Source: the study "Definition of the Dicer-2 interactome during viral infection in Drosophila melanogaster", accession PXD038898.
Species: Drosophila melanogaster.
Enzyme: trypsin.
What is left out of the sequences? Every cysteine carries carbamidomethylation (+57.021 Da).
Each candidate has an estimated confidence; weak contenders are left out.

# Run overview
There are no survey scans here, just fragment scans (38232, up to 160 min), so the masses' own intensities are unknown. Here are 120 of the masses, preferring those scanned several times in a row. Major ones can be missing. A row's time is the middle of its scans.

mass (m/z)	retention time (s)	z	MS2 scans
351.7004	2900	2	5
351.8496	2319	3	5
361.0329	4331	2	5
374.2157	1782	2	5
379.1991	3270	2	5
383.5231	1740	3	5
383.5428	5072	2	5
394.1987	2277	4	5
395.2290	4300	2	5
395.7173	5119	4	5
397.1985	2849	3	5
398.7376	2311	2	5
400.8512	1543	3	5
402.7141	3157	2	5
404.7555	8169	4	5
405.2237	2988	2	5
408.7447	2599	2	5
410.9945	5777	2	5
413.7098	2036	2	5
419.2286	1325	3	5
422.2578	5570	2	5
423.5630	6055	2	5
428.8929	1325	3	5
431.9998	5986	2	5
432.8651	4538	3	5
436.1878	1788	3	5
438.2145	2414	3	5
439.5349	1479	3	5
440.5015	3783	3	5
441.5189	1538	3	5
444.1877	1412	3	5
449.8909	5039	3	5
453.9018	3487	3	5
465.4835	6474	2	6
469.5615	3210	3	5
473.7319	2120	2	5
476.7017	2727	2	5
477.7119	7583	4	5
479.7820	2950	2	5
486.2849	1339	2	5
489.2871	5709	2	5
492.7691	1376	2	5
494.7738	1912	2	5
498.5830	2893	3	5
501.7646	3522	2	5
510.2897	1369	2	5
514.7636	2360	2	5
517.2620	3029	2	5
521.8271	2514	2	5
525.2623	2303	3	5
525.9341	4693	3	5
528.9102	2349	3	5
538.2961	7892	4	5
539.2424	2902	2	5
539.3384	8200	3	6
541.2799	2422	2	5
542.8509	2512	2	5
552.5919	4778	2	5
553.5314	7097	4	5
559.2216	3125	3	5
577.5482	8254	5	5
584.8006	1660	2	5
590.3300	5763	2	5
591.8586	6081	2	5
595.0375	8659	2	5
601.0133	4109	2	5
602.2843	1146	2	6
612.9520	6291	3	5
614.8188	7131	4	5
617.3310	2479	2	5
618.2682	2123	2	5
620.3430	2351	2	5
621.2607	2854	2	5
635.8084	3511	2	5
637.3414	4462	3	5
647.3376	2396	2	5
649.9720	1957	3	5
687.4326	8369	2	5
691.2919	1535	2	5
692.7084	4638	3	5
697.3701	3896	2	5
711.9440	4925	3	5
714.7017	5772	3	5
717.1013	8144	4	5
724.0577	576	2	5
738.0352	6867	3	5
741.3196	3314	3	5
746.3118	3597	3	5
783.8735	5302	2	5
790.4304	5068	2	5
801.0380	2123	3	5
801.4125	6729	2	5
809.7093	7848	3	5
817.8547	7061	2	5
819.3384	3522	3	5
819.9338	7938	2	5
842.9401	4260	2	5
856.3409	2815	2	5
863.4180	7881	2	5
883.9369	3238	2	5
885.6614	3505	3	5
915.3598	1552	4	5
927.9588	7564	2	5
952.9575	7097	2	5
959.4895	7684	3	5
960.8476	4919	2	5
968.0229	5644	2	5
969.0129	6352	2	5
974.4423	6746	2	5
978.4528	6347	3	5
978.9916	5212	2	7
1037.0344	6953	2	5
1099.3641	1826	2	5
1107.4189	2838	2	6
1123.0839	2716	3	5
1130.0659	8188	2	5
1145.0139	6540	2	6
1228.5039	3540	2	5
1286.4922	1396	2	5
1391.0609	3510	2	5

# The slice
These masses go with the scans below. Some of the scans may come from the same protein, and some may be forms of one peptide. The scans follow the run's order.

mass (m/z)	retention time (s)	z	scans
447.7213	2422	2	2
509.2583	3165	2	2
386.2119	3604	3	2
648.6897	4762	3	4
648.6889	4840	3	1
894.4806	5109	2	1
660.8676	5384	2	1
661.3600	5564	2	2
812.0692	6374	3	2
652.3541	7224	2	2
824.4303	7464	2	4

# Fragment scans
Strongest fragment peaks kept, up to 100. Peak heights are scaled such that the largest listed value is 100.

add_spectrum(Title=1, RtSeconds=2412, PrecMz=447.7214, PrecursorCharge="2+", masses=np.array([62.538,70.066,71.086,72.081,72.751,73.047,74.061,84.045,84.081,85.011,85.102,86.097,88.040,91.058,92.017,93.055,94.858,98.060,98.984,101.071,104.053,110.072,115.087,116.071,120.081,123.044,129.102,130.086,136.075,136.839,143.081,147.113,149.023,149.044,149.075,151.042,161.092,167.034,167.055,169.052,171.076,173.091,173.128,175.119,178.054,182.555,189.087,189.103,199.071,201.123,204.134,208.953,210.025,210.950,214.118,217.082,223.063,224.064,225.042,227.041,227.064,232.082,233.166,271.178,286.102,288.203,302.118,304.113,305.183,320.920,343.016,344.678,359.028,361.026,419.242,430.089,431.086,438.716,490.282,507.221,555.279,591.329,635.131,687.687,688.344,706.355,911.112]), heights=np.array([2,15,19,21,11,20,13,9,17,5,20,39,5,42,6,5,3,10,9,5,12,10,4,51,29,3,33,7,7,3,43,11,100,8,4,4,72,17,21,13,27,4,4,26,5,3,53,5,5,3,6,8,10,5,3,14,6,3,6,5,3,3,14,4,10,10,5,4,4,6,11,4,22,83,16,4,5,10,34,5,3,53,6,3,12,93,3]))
Annotation: imm. T at 74.061, imm. L/I at 86.097, imm. D at 88.040, imm. M at 104.053, a2 at 161.092, b2-H2O at 171.076, y1 at 175.119, b2 at 189.087, y2-NH3 at 271.178, b3-H2O at 286.102, y2 at 288.203, b3 at 304.113, y6-H2O^2+ at 344.678, y3 at 419.242, prec-H2O^2+ at 438.716, y4 at 490.282, y5 at 591.329, y6-H2O at 688.344, y6 at 706.355
Proposed sequence: STDTAMLR
Conf.: 99%
Other contenders: nothing close

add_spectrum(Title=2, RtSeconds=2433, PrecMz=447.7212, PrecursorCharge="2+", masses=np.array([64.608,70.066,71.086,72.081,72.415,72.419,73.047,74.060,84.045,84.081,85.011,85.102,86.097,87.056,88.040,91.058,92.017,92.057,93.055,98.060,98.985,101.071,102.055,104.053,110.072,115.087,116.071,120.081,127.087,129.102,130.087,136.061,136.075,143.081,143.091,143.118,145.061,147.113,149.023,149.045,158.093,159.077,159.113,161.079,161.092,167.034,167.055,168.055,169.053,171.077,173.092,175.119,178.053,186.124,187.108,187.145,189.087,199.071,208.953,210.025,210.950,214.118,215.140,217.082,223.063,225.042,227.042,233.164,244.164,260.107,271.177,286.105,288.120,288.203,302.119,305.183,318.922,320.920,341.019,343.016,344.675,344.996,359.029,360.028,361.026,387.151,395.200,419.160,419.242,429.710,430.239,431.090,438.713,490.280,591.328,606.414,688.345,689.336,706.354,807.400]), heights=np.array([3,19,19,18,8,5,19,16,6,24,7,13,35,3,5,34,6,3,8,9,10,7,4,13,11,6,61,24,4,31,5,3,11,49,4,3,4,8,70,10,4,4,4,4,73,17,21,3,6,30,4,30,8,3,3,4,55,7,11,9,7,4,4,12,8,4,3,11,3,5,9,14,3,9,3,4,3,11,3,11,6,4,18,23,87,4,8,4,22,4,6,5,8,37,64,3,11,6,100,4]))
Same precursor as scan 1 and at about the same time. Shared peaks include scan 1's b2, y1, y2, y3, y4, y5 and y6.
Annotation: imm. T at 74.060, imm. L/I at 86.097, imm. D at 88.040, imm. M at 104.053, y1-NH3 at 158.093, a2 at 161.092, b2-H2O at 171.077, y1 at 175.119, b2 at 189.087, y2-NH3 at 271.177, b3-H2O at 286.105, internal DTA at 288.120, y2 at 288.203, y6-H2O^2+ at 344.675, b4-H2O at 387.151, y7-H2O^2+ at 395.200, internal DTAM at 419.160, y3 at 419.242, prec-H2O^2+ at 438.713, y4 at 490.280, y5 at 591.328, y6-H2O at 688.345, y6 at 706.354, y7 at 807.400
Proposed sequence: STDTAMLR
Conf.: 99%
Other contenders: nothing close

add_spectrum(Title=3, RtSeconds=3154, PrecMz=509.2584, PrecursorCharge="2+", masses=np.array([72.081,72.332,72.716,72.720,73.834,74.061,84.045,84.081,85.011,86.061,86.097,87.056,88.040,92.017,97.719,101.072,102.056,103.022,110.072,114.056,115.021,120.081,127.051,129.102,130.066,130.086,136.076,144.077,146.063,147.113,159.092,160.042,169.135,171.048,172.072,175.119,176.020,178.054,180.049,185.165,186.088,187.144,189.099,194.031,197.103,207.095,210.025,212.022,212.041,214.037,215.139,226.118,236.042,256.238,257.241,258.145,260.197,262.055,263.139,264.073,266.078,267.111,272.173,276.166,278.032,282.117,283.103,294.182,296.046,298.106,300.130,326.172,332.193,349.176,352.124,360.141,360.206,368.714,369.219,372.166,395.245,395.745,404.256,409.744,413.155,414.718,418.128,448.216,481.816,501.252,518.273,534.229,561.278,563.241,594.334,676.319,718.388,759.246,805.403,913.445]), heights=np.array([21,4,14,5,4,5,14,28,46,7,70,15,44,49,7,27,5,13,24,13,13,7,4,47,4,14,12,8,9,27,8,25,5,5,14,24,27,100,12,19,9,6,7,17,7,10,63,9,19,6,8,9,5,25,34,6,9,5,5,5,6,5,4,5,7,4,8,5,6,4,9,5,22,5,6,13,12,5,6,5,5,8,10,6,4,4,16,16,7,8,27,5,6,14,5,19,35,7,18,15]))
Annotation: imm. Q-NH3 at 84.045, imm. K-NH3 at 84.081, imm. L/I at 86.097, a1 at 87.056, imm. Q at 101.072, y1-H2O at 129.102, y1-NH3 at 130.086, a2 at 144.077, y1 at 147.113, imm. W at 159.092, b2 at 172.072, y2-NH3 at 258.145, b3-H2O at 282.117, b3-NH3 at 283.103, b3 at 300.130, y3 at 332.193, y7-H2O^2+ at 414.718, y4 at 518.273, y6 at 718.388
Proposed sequence: NGQSIWGQK
Conf.: 75%
Other contenders: nothing close

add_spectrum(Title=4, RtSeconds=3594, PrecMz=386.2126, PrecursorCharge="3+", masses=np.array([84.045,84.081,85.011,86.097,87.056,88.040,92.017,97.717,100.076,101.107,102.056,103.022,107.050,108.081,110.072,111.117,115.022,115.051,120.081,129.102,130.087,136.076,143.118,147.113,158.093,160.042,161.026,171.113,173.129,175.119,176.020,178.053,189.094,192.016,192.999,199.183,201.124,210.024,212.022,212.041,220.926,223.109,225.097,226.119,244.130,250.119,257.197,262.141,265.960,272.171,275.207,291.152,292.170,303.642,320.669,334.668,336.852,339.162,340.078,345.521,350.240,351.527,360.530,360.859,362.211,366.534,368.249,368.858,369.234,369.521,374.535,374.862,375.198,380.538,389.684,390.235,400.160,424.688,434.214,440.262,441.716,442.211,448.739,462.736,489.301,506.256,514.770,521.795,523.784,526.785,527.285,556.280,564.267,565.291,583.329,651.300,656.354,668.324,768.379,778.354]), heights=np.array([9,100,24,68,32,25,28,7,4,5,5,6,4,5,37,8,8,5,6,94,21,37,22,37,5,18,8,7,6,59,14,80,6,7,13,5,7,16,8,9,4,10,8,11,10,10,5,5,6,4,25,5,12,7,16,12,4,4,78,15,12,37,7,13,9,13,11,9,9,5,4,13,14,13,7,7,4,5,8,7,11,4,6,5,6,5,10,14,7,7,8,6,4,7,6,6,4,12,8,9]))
Annotation: imm. K-NH3 at 84.081, a1 at 87.056, imm. D at 88.040, imm. K at 101.107, imm. H at 110.072, y1-H2O at 129.102, y1-NH3 at 130.087, imm. Y at 136.076, y1 at 147.113, a2 at 250.119, y2-H2O at 257.197, y2 at 275.207, b5^2+ at 334.668, y6^2+ at 362.211, b6-H2O^2+ at 375.198, prec-NH3^3+ at 380.538, y3 at 390.235, b3 at 434.214, y7^2+ at 440.262, b7^2+ at 441.716, y4 at 489.301, y8^2+ at 521.795, b5-NH3 at 651.300, b5 at 668.324
Proposed sequence: NYRPHVDKK
Conf.: 99%
Other contenders: nothing close

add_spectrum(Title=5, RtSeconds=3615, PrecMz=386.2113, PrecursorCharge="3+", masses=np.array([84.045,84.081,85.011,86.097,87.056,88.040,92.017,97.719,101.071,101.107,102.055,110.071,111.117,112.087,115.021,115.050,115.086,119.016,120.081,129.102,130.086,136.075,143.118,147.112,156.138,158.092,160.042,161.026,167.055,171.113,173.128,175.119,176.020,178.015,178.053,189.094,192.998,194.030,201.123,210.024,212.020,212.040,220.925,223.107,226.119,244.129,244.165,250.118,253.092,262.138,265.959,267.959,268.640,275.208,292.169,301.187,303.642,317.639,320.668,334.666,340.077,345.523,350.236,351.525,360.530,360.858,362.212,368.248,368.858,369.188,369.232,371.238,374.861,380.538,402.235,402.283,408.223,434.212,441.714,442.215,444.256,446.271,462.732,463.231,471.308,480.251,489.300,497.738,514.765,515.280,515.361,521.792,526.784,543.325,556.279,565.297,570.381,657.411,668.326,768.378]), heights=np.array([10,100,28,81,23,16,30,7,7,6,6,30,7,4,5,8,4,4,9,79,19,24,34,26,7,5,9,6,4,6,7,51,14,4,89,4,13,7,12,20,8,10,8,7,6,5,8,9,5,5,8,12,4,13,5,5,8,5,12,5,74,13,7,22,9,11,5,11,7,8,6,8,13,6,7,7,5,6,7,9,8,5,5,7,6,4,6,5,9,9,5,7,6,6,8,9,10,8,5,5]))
The same precursor as scan 4 and at about the same time. Recurring here: that scan's b5, b5^2+, b7^2+, y1, y2, y4, y6^2+ and y8^2+.
Annotation: imm. K-NH3 at 84.081, a1 at 87.056, imm. D at 88.040, imm. K at 101.107, imm. H at 110.071, imm. R-NH3 at 112.087, y1-H2O at 129.102, y1-NH3 at 130.086, imm. Y at 136.075, y1 at 147.112, a2 at 250.118, y2 at 275.208, b5^2+ at 334.666, y6^2+ at 362.212, prec-NH3^3+ at 380.538, b3 at 434.212, b7^2+ at 441.714, y4 at 489.300, y8^2+ at 521.792, b5 at 668.326
Proposed sequence: NYRPHVDKK
Conf.: 90%
Other contenders: nothing close

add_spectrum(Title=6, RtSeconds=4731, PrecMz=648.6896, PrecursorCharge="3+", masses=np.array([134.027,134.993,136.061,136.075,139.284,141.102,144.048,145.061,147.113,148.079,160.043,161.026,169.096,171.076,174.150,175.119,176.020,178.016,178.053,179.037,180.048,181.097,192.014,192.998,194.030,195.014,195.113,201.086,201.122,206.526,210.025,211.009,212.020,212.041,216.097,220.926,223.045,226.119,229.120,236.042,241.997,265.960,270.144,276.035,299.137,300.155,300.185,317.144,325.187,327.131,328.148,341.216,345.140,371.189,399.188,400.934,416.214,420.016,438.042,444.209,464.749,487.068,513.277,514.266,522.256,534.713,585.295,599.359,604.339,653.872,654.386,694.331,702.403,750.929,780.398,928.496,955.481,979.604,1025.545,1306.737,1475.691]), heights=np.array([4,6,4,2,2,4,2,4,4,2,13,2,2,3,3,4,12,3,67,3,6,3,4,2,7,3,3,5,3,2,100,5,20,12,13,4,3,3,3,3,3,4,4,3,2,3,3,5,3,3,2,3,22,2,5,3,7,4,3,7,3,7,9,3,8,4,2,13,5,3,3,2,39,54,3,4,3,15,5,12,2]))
Annotation: b2 at 145.061, y1 at 175.119, b3 at 216.097, internal AEV at 300.155, y6^2+ at 300.185, a4 at 317.144, b4-H2O at 327.131, internal PTE at 328.148, b4 at 345.140, internal TEPA at 399.188, a5 at 416.214, b5 at 444.209, internal PPPTE at 522.256, y6 at 599.359, y13^2+ at 653.872, y14^2+ at 702.403, y15^2+ at 750.929, y10 at 979.604, y13 at 1306.737
Proposed sequence: SGAEVPPPTEPAVLPAAGKR
Conf.: 90%
Other contenders: nothing close

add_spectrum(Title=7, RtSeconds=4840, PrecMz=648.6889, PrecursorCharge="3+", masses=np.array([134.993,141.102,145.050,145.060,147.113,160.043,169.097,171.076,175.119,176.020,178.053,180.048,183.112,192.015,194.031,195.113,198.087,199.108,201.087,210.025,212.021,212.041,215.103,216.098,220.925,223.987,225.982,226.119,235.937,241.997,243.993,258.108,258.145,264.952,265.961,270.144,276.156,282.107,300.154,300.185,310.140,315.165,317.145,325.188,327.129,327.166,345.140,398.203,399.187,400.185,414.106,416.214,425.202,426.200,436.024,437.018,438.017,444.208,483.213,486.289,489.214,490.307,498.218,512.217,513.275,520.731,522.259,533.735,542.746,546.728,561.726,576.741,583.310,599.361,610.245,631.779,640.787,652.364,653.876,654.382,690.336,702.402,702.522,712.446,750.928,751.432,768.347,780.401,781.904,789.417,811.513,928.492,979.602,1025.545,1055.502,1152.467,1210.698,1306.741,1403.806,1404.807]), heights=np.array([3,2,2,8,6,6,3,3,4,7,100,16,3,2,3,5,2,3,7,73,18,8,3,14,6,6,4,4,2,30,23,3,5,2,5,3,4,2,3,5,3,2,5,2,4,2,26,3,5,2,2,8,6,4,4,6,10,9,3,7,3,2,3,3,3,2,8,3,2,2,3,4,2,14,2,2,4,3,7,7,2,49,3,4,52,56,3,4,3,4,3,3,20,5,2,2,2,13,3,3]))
Same precursor as scan 6, but 2 min later. Recurring here: scan 6's y1, y6, y6^2+, y10, y13, y13^2+, y14^2+ and y15^2+.
Annotation: b2 at 145.060, y1 at 175.119, b3-H2O at 198.087, b3 at 216.098, internal GAE at 258.108, internal AEV at 300.154, y6^2+ at 300.185, a4 at 317.145, b4-H2O at 327.129, b4 at 345.140, internal TEPA at 399.187, a5 at 416.214, internal PPTE at 425.202, b5-H2O at 426.200, b5 at 444.208, y10^2+ at 490.307, internal PPPTE at 522.259, y6 at 599.361, y13^2+ at 653.876, y13^2+ M+1 at 654.382, y14^2+ at 702.402, y7 at 712.446, y15^2+ at 750.928, y15^2+ M+1 at 751.432, y8 at 811.513, y10 at 979.602, y13 at 1306.741, y14 at 1403.806, y14 M+1 at 1404.807
Proposed sequence: SGAEVPPPTEPAVLPAAGKR
Conf.: 99%
Other contenders: nothing close

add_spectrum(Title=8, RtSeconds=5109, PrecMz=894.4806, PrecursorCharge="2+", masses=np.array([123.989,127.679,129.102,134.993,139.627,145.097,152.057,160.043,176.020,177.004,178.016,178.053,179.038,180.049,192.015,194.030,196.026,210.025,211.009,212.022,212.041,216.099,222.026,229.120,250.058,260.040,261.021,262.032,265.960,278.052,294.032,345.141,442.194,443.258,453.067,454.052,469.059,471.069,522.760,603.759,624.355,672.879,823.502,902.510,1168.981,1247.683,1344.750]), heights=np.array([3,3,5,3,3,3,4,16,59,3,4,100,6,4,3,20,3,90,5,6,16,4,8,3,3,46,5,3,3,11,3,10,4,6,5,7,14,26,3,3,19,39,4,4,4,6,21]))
Relative to scan 7, the neutral mass is about 156.10 Da lighter. Recurring here: scan 7's b3 and b4. Moved by the same mass, divided by the ion's charge: that scan's y6 to 443.258 (y5 here), y10 to 823.502 (y9 here), y14 to 1247.683 (y13 here), y14^2+ to 624.355 (y13^2+ here), y15^2+ to 672.879 (y14^2+ here).
Annotation: y1-H2O at 129.102, b3 at 216.099, b4 at 345.141, y5 at 443.258, y13^2+ at 624.355, y14^2+ at 672.879, y9 at 823.502, y13 at 1247.683, y14 at 1344.750
Proposed sequence: SGAEVPPPTEPAVLPAAGK
Conf.: 90%
Other contenders: nothing close

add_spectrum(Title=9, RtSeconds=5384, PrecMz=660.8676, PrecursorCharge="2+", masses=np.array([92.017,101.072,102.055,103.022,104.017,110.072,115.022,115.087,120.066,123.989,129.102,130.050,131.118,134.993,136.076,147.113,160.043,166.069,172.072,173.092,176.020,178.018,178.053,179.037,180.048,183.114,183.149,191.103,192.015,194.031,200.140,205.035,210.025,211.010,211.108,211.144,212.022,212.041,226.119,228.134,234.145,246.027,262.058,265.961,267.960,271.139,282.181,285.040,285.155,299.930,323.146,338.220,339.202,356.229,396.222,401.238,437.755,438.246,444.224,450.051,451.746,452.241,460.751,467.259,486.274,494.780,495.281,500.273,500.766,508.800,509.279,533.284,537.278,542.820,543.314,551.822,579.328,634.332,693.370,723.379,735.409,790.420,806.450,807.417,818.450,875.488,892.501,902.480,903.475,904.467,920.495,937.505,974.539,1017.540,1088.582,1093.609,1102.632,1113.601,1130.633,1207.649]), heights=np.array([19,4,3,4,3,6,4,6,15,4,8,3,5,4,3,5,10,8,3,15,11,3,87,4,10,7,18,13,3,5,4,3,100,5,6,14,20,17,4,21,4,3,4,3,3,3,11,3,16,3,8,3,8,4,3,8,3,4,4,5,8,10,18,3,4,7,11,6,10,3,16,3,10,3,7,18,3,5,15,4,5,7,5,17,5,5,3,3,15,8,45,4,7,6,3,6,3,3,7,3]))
Annotation: y1-H2O at 102.055, imm. H at 110.072, y1 at 120.066, y2-H2O at 173.092, y2 at 191.103, a2 at 200.140, b2-NH3 at 211.108, b2 at 228.134, internal NGV at 271.139, internal PLA at 282.181, b3 at 285.155, internal HAN at 323.146, internal ANPL at 396.222, y4 at 401.238, b9-H2O^2+ at 451.746, b9-NH3^2+ at 452.241, b9^2+ at 460.751, b5-H2O at 467.259, b10-H2O^2+ at 500.273, b10-NH3^2+ at 500.766, b10^2+ at 509.279, y7 at 723.379, b7 at 735.409, b8 at 806.450, y8-H2O at 818.450, a9 at 892.501, b9-H2O at 902.480, b9-NH3 at 903.475, b9 at 920.495, y9 at 937.505, b10 at 1017.540, y11 at 1093.609, a11 at 1102.632, b11-NH3 at 1113.601, b11 at 1130.633, y12 at 1207.649
Proposed sequence: INGVTIHANPLAT
Conf.: 99%
Other contenders: nothing close

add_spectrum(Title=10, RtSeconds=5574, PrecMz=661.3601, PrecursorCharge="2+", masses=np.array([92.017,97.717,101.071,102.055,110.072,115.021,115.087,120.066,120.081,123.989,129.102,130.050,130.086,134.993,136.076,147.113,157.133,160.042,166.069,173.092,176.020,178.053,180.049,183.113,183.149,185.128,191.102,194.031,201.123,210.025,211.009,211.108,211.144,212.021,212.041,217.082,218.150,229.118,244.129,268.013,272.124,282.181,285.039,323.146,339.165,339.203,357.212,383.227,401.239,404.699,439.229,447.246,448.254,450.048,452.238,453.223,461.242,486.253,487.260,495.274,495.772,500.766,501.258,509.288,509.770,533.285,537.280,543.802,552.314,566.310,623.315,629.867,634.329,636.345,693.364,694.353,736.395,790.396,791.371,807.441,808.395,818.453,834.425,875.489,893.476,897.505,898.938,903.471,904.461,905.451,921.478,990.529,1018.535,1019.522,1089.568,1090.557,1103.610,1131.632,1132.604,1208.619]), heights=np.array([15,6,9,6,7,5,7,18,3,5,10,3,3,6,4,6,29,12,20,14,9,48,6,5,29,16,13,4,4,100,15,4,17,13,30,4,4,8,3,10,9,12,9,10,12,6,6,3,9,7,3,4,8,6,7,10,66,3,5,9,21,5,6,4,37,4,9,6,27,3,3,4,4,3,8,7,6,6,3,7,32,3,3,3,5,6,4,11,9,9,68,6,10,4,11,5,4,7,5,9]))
Relative to scan 9, this peptide measures about 0.98 Da heavier. Shared peaks include that scan's y1, y2 and y4. Moved by the same mass, divided by the ion's charge: scan 9's b2 to 229.118, b7 to 736.395, b8 to 807.441, b9 to 921.478, b9^2+ to 461.242.
Annotation: y1-H2O at 102.055, imm. H at 110.072, y1 at 120.066, y2-H2O at 173.092, y2 at 191.102, a2 at 201.123, b2-H2O at 211.108, b2 at 229.118, internal N(deam)GV at 272.124, internal PLA at 282.181, internal HAN at 323.146, y4-H2O at 383.227, y4 at 401.239, b9-H2O^2+ at 452.238, b9^2+ at 461.242, b5 at 486.253, b10-H2O^2+ at 500.766, b10-NH3^2+ at 501.258, b10^2+ at 509.770, b11^2+ at 566.310, b7 at 736.395, b8-NH3 at 790.396, b8 at 807.441, y8-H2O at 818.453, b9-H2O at 903.471, b9-NH3 at 904.461, b9 at 921.478, a10 at 990.529, b10 at 1018.535, b11 at 1131.632, y12 at 1208.619
Proposed sequence: IN(deam)GVTIHANPLAT
Conf.: 98%
Other contenders: nothing close

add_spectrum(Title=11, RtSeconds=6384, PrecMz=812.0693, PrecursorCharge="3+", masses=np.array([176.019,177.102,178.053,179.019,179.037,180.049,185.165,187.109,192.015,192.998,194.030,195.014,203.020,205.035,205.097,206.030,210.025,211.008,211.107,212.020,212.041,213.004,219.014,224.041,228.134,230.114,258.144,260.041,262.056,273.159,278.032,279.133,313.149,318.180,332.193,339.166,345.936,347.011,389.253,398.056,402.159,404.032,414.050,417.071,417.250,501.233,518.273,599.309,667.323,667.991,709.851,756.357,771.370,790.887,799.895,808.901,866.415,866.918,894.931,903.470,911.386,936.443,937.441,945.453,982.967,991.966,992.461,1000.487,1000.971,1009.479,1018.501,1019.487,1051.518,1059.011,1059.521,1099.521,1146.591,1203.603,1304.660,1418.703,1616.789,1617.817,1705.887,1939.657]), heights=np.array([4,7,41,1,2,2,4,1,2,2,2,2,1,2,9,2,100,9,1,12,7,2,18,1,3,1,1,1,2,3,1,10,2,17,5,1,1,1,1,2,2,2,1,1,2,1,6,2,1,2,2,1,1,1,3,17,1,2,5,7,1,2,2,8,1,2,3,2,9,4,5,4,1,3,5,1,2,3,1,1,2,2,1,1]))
Annotation: a2 at 177.102, b2 at 205.097, y2-NH3 at 258.144, internal PTN at 313.149, b3 at 318.180, y3 at 332.193, a4 at 389.253, internal QTGD at 402.159, b4 at 417.250, y9-NH3^2+ at 501.233, y4 at 518.273, y13^2+ at 709.851, y15-H2O^2+ at 799.895, y15^2+ at 808.901, y16^2+ at 866.415, y16^2+ M+1 at 866.918, y17^2+ at 894.931, y8 at 903.470, y18-H2O^2+ at 936.443, y18^2+ at 945.453, y9-H2O at 1000.487, y19-NH3^2+ at 1000.971, y19^2+ at 1009.479, y9 at 1018.501, y20^2+ at 1059.011, y20^2+ M+1 at 1059.521, y10 at 1146.591, y11 at 1203.603, y12 at 1304.660, y13 at 1418.703, y15 at 1616.789
Proposed sequence: GFIVQTGDPTNTGKN(deam)GQSIWGQK
Conf.: 99%
Other contenders: nothing close

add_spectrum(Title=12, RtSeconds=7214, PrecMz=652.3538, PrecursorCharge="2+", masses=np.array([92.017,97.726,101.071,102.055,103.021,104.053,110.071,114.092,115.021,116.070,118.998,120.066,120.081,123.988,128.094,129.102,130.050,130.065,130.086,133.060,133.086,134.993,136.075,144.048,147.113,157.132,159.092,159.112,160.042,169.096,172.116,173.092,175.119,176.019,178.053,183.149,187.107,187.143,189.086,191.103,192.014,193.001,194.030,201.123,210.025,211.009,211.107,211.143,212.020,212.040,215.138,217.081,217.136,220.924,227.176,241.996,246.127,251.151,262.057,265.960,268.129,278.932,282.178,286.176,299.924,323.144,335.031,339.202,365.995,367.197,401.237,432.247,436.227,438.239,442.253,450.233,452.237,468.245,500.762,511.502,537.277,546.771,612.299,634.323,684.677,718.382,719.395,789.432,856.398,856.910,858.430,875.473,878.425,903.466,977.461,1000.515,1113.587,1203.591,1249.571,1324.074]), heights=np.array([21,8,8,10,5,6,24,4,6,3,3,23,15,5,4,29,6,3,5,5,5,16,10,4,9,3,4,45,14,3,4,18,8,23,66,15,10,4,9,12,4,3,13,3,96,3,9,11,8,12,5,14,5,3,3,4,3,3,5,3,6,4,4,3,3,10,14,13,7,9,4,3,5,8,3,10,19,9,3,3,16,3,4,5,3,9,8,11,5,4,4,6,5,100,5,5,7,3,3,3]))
Compared with scan 9, the neutral mass is about 17.03 Da lighter. Recurring here: scan 9's y1, y2 and y4. Shifted by that mass: scan 9's b2 to 211.107, b3 to 268.129, b7 to 718.382, b8 to 789.432, b9 to 903.466.
Annotation: y1-H2O at 102.055, imm. H at 110.071, y1 at 120.066, y2-H2O at 173.092, y2 at 191.103, b2 at 211.107, b3 at 268.129, internal PLA at 282.178, y3-H2O at 286.176, internal HAN at 323.144, a4 at 339.202, b4 at 367.197, y4 at 401.237, internal IHAN at 436.227, b5-H2O at 450.233, b9^2+ at 452.237, b5 at 468.245, b10^2+ at 500.762, b7 at 718.382, b8 at 789.432, a9 at 875.473, b9 at 903.466, b10 at 1000.515, b11 at 1113.587
Proposed sequence: IN(-nh3)GVTIHANPLAT
Conf.: 75%
Other contenders: nothing close

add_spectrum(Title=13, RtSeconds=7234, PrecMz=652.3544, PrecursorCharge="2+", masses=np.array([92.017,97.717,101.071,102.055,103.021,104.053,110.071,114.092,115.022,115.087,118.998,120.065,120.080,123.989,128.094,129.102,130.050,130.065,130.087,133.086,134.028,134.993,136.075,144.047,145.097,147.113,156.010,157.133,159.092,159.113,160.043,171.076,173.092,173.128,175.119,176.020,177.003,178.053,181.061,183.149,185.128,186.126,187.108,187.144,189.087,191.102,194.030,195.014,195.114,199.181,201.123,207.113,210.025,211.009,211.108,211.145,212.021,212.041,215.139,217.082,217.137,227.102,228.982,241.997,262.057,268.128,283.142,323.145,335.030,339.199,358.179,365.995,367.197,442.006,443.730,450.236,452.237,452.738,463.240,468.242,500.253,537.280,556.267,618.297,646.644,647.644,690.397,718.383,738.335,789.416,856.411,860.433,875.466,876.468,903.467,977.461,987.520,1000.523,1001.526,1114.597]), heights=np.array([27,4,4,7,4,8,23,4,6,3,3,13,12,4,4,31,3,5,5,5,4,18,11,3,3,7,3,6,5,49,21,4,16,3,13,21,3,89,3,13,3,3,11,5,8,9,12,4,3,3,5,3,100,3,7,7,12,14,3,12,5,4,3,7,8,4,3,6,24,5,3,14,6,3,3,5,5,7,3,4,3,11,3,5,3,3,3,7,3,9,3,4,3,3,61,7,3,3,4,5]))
Against scan 9, the neutral mass is about 17.03 Da lighter. Recurring here: that scan's y1 and y2. Moved by the same mass: that scan's b2 to 211.108, b3 to 268.128, b7 to 718.383, b8 to 789.416, b9 to 903.467.
Annotation: y1-H2O at 102.055, imm. H at 110.071, y1 at 120.065, y2-H2O at 173.092, y2 at 191.102, b2 at 211.108, b3 at 268.128, a4 at 339.199, b4 at 367.197, b5-H2O at 450.236, b9^2+ at 452.237, b5 at 468.242, a7 at 690.397, b7 at 718.383, b8 at 789.416, b9 at 903.467, b10 at 1000.523, b10 M+1 at 1001.526
Proposed sequence: IN(-nh3)GVTIHANPLAT
Conf.: 70%
Other contenders: nothing close

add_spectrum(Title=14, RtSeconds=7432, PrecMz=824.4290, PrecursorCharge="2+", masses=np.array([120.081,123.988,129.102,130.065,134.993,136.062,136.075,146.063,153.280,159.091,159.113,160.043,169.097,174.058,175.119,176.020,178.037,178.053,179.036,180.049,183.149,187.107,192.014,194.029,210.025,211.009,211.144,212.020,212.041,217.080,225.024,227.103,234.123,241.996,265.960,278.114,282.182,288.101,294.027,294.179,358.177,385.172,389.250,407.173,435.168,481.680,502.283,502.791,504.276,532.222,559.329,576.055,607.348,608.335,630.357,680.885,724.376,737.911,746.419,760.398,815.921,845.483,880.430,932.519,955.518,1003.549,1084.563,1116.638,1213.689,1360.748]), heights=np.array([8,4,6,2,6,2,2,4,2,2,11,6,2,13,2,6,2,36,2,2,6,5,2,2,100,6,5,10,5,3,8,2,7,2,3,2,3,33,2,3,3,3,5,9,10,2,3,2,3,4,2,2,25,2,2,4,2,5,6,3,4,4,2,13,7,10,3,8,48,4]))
Annotation: imm. F at 120.081, a1 at 146.063, internal SV-CO at 159.113, internal SV-H2O at 169.097, b1 at 174.058, y1 at 175.119, internal PL-CO at 183.149, internal SV at 187.107, internal PL at 211.144, internal DT at 217.080, internal PLA at 282.182, b2 at 288.101, y3 at 389.250, a3 at 407.173, b3 at 435.168, y9^2+ at 502.283, y4 at 504.276, b4 at 532.222, y11^2+ at 607.348, y12^2+ at 680.885, y13^2+ at 737.911, y6 at 746.419, prec-NH3^2+ at 815.921, y7 at 845.483, y8 at 932.519, y9 at 1003.549, y10 at 1116.638, y11 at 1213.689, y12 at 1360.748
Proposed sequence: (ac)-MNFPLASVNKDTLR
Conf.: 99%
Other contenders: nothing close

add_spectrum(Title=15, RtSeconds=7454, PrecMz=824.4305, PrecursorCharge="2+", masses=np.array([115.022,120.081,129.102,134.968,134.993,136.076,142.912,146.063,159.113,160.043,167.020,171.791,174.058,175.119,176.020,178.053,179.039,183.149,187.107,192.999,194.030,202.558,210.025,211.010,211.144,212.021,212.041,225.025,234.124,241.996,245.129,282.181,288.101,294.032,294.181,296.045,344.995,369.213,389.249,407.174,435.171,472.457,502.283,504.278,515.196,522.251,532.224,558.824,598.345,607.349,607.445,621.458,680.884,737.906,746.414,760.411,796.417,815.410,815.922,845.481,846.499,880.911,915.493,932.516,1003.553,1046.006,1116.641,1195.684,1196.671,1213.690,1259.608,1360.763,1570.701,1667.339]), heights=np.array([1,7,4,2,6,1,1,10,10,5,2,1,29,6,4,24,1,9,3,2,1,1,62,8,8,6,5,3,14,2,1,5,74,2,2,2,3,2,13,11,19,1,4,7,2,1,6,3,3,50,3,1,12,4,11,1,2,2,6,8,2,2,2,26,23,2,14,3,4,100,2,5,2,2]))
Same precursor as scan 14 and at about the same time. Recurring here: scan 14's y9, y9^2+, y10, y11, y11^2+, y12, y12^2+ and y13^2+.
Annotation: imm. F at 120.081, a1 at 146.063, internal SV-CO at 159.113, b1 at 174.058, y1 at 175.119, internal PL-CO at 183.149, internal SV at 187.107, internal PL at 211.144, internal FP at 245.129, internal PLA at 282.181, b2 at 288.101, internal PLAS at 369.213, y3 at 389.249, a3 at 407.174, b3 at 435.171, y9^2+ at 502.283, y4 at 504.278, b4-NH3 at 515.196, b4 at 532.224, y10^2+ at 558.824, y11-H2O^2+ at 598.345, y11^2+ at 607.349, y12^2+ at 680.884, y13^2+ at 737.906, y6 at 746.414, prec-NH3^2+ at 815.922, y7 at 845.481, y8-NH3 at 915.493, y8 at 932.516, y9 at 1003.553, y10 at 1116.641, y11-H2O at 1195.684, y11-NH3 at 1196.671, y11 at 1213.690, b11 at 1259.608, y12 at 1360.763
Proposed sequence: (ac)-MNFPLASVNKDTLR
Conf.: 99%
Other contenders: nothing close

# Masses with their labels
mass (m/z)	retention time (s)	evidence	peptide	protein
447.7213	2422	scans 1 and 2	STDTAMLR	Protein SREK1IP1 (Q9W3Z5)
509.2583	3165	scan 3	NGQSIWGQK (uncertain)	Peptidyl-prolyl cis-trans isomerase (B6IDS9), if the peptide is right
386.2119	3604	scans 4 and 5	NYRPHVDKK	Peptidyl-prolyl cis-trans isomerase (B6IDS9)
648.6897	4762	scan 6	SGAEVPPPTEPAVLPAAGKR	Protein SREK1IP1 (Q9W3Z5)
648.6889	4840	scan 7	SGAEVPPPTEPAVLPAAGKR	Protein SREK1IP1 (Q9W3Z5)
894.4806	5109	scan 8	SGAEVPPPTEPAVLPAAGK	Protein SREK1IP1 (Q9W3Z5)
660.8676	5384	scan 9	INGVTIHANPLAT	Peptidyl-prolyl cis-trans isomerase (B6IDS9)
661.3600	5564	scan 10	IN(deam)GVTIHANPLAT	Peptidyl-prolyl cis-trans isomerase (B6IDS9)
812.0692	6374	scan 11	GFIVQTGDPTNTGKN(deam)GQSIWGQK	Peptidyl-prolyl cis-trans isomerase (B6IDS9)
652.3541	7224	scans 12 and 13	IN(-nh3)GVTIHANPLAT (uncertain)	Peptidyl-prolyl cis-trans isomerase (B6IDS9), if the peptide is right
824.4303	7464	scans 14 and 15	(ac)-MNFPLASVNKDTLR	Protein SREK1IP1 (Q9W3Z5)

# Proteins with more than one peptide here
- Scans 1, 2, 6, 7, 8, 14 and 15: 4 peptides of Protein SREK1IP1 (Dmel\CG3918, Q9W3Z5). These scans cover residues 1-14, 71-90 and 279-286 of its 321 residues.
- Scans 4, 5, 9, 10 and 11: 3 peptides of Peptidyl-prolyl cis-trans isomerase (CG11777-RA, B6IDS9). These scans cover residues 53-75 and 145-166 of its 166 residues. Scans 3, 12 and 13 may belong here too.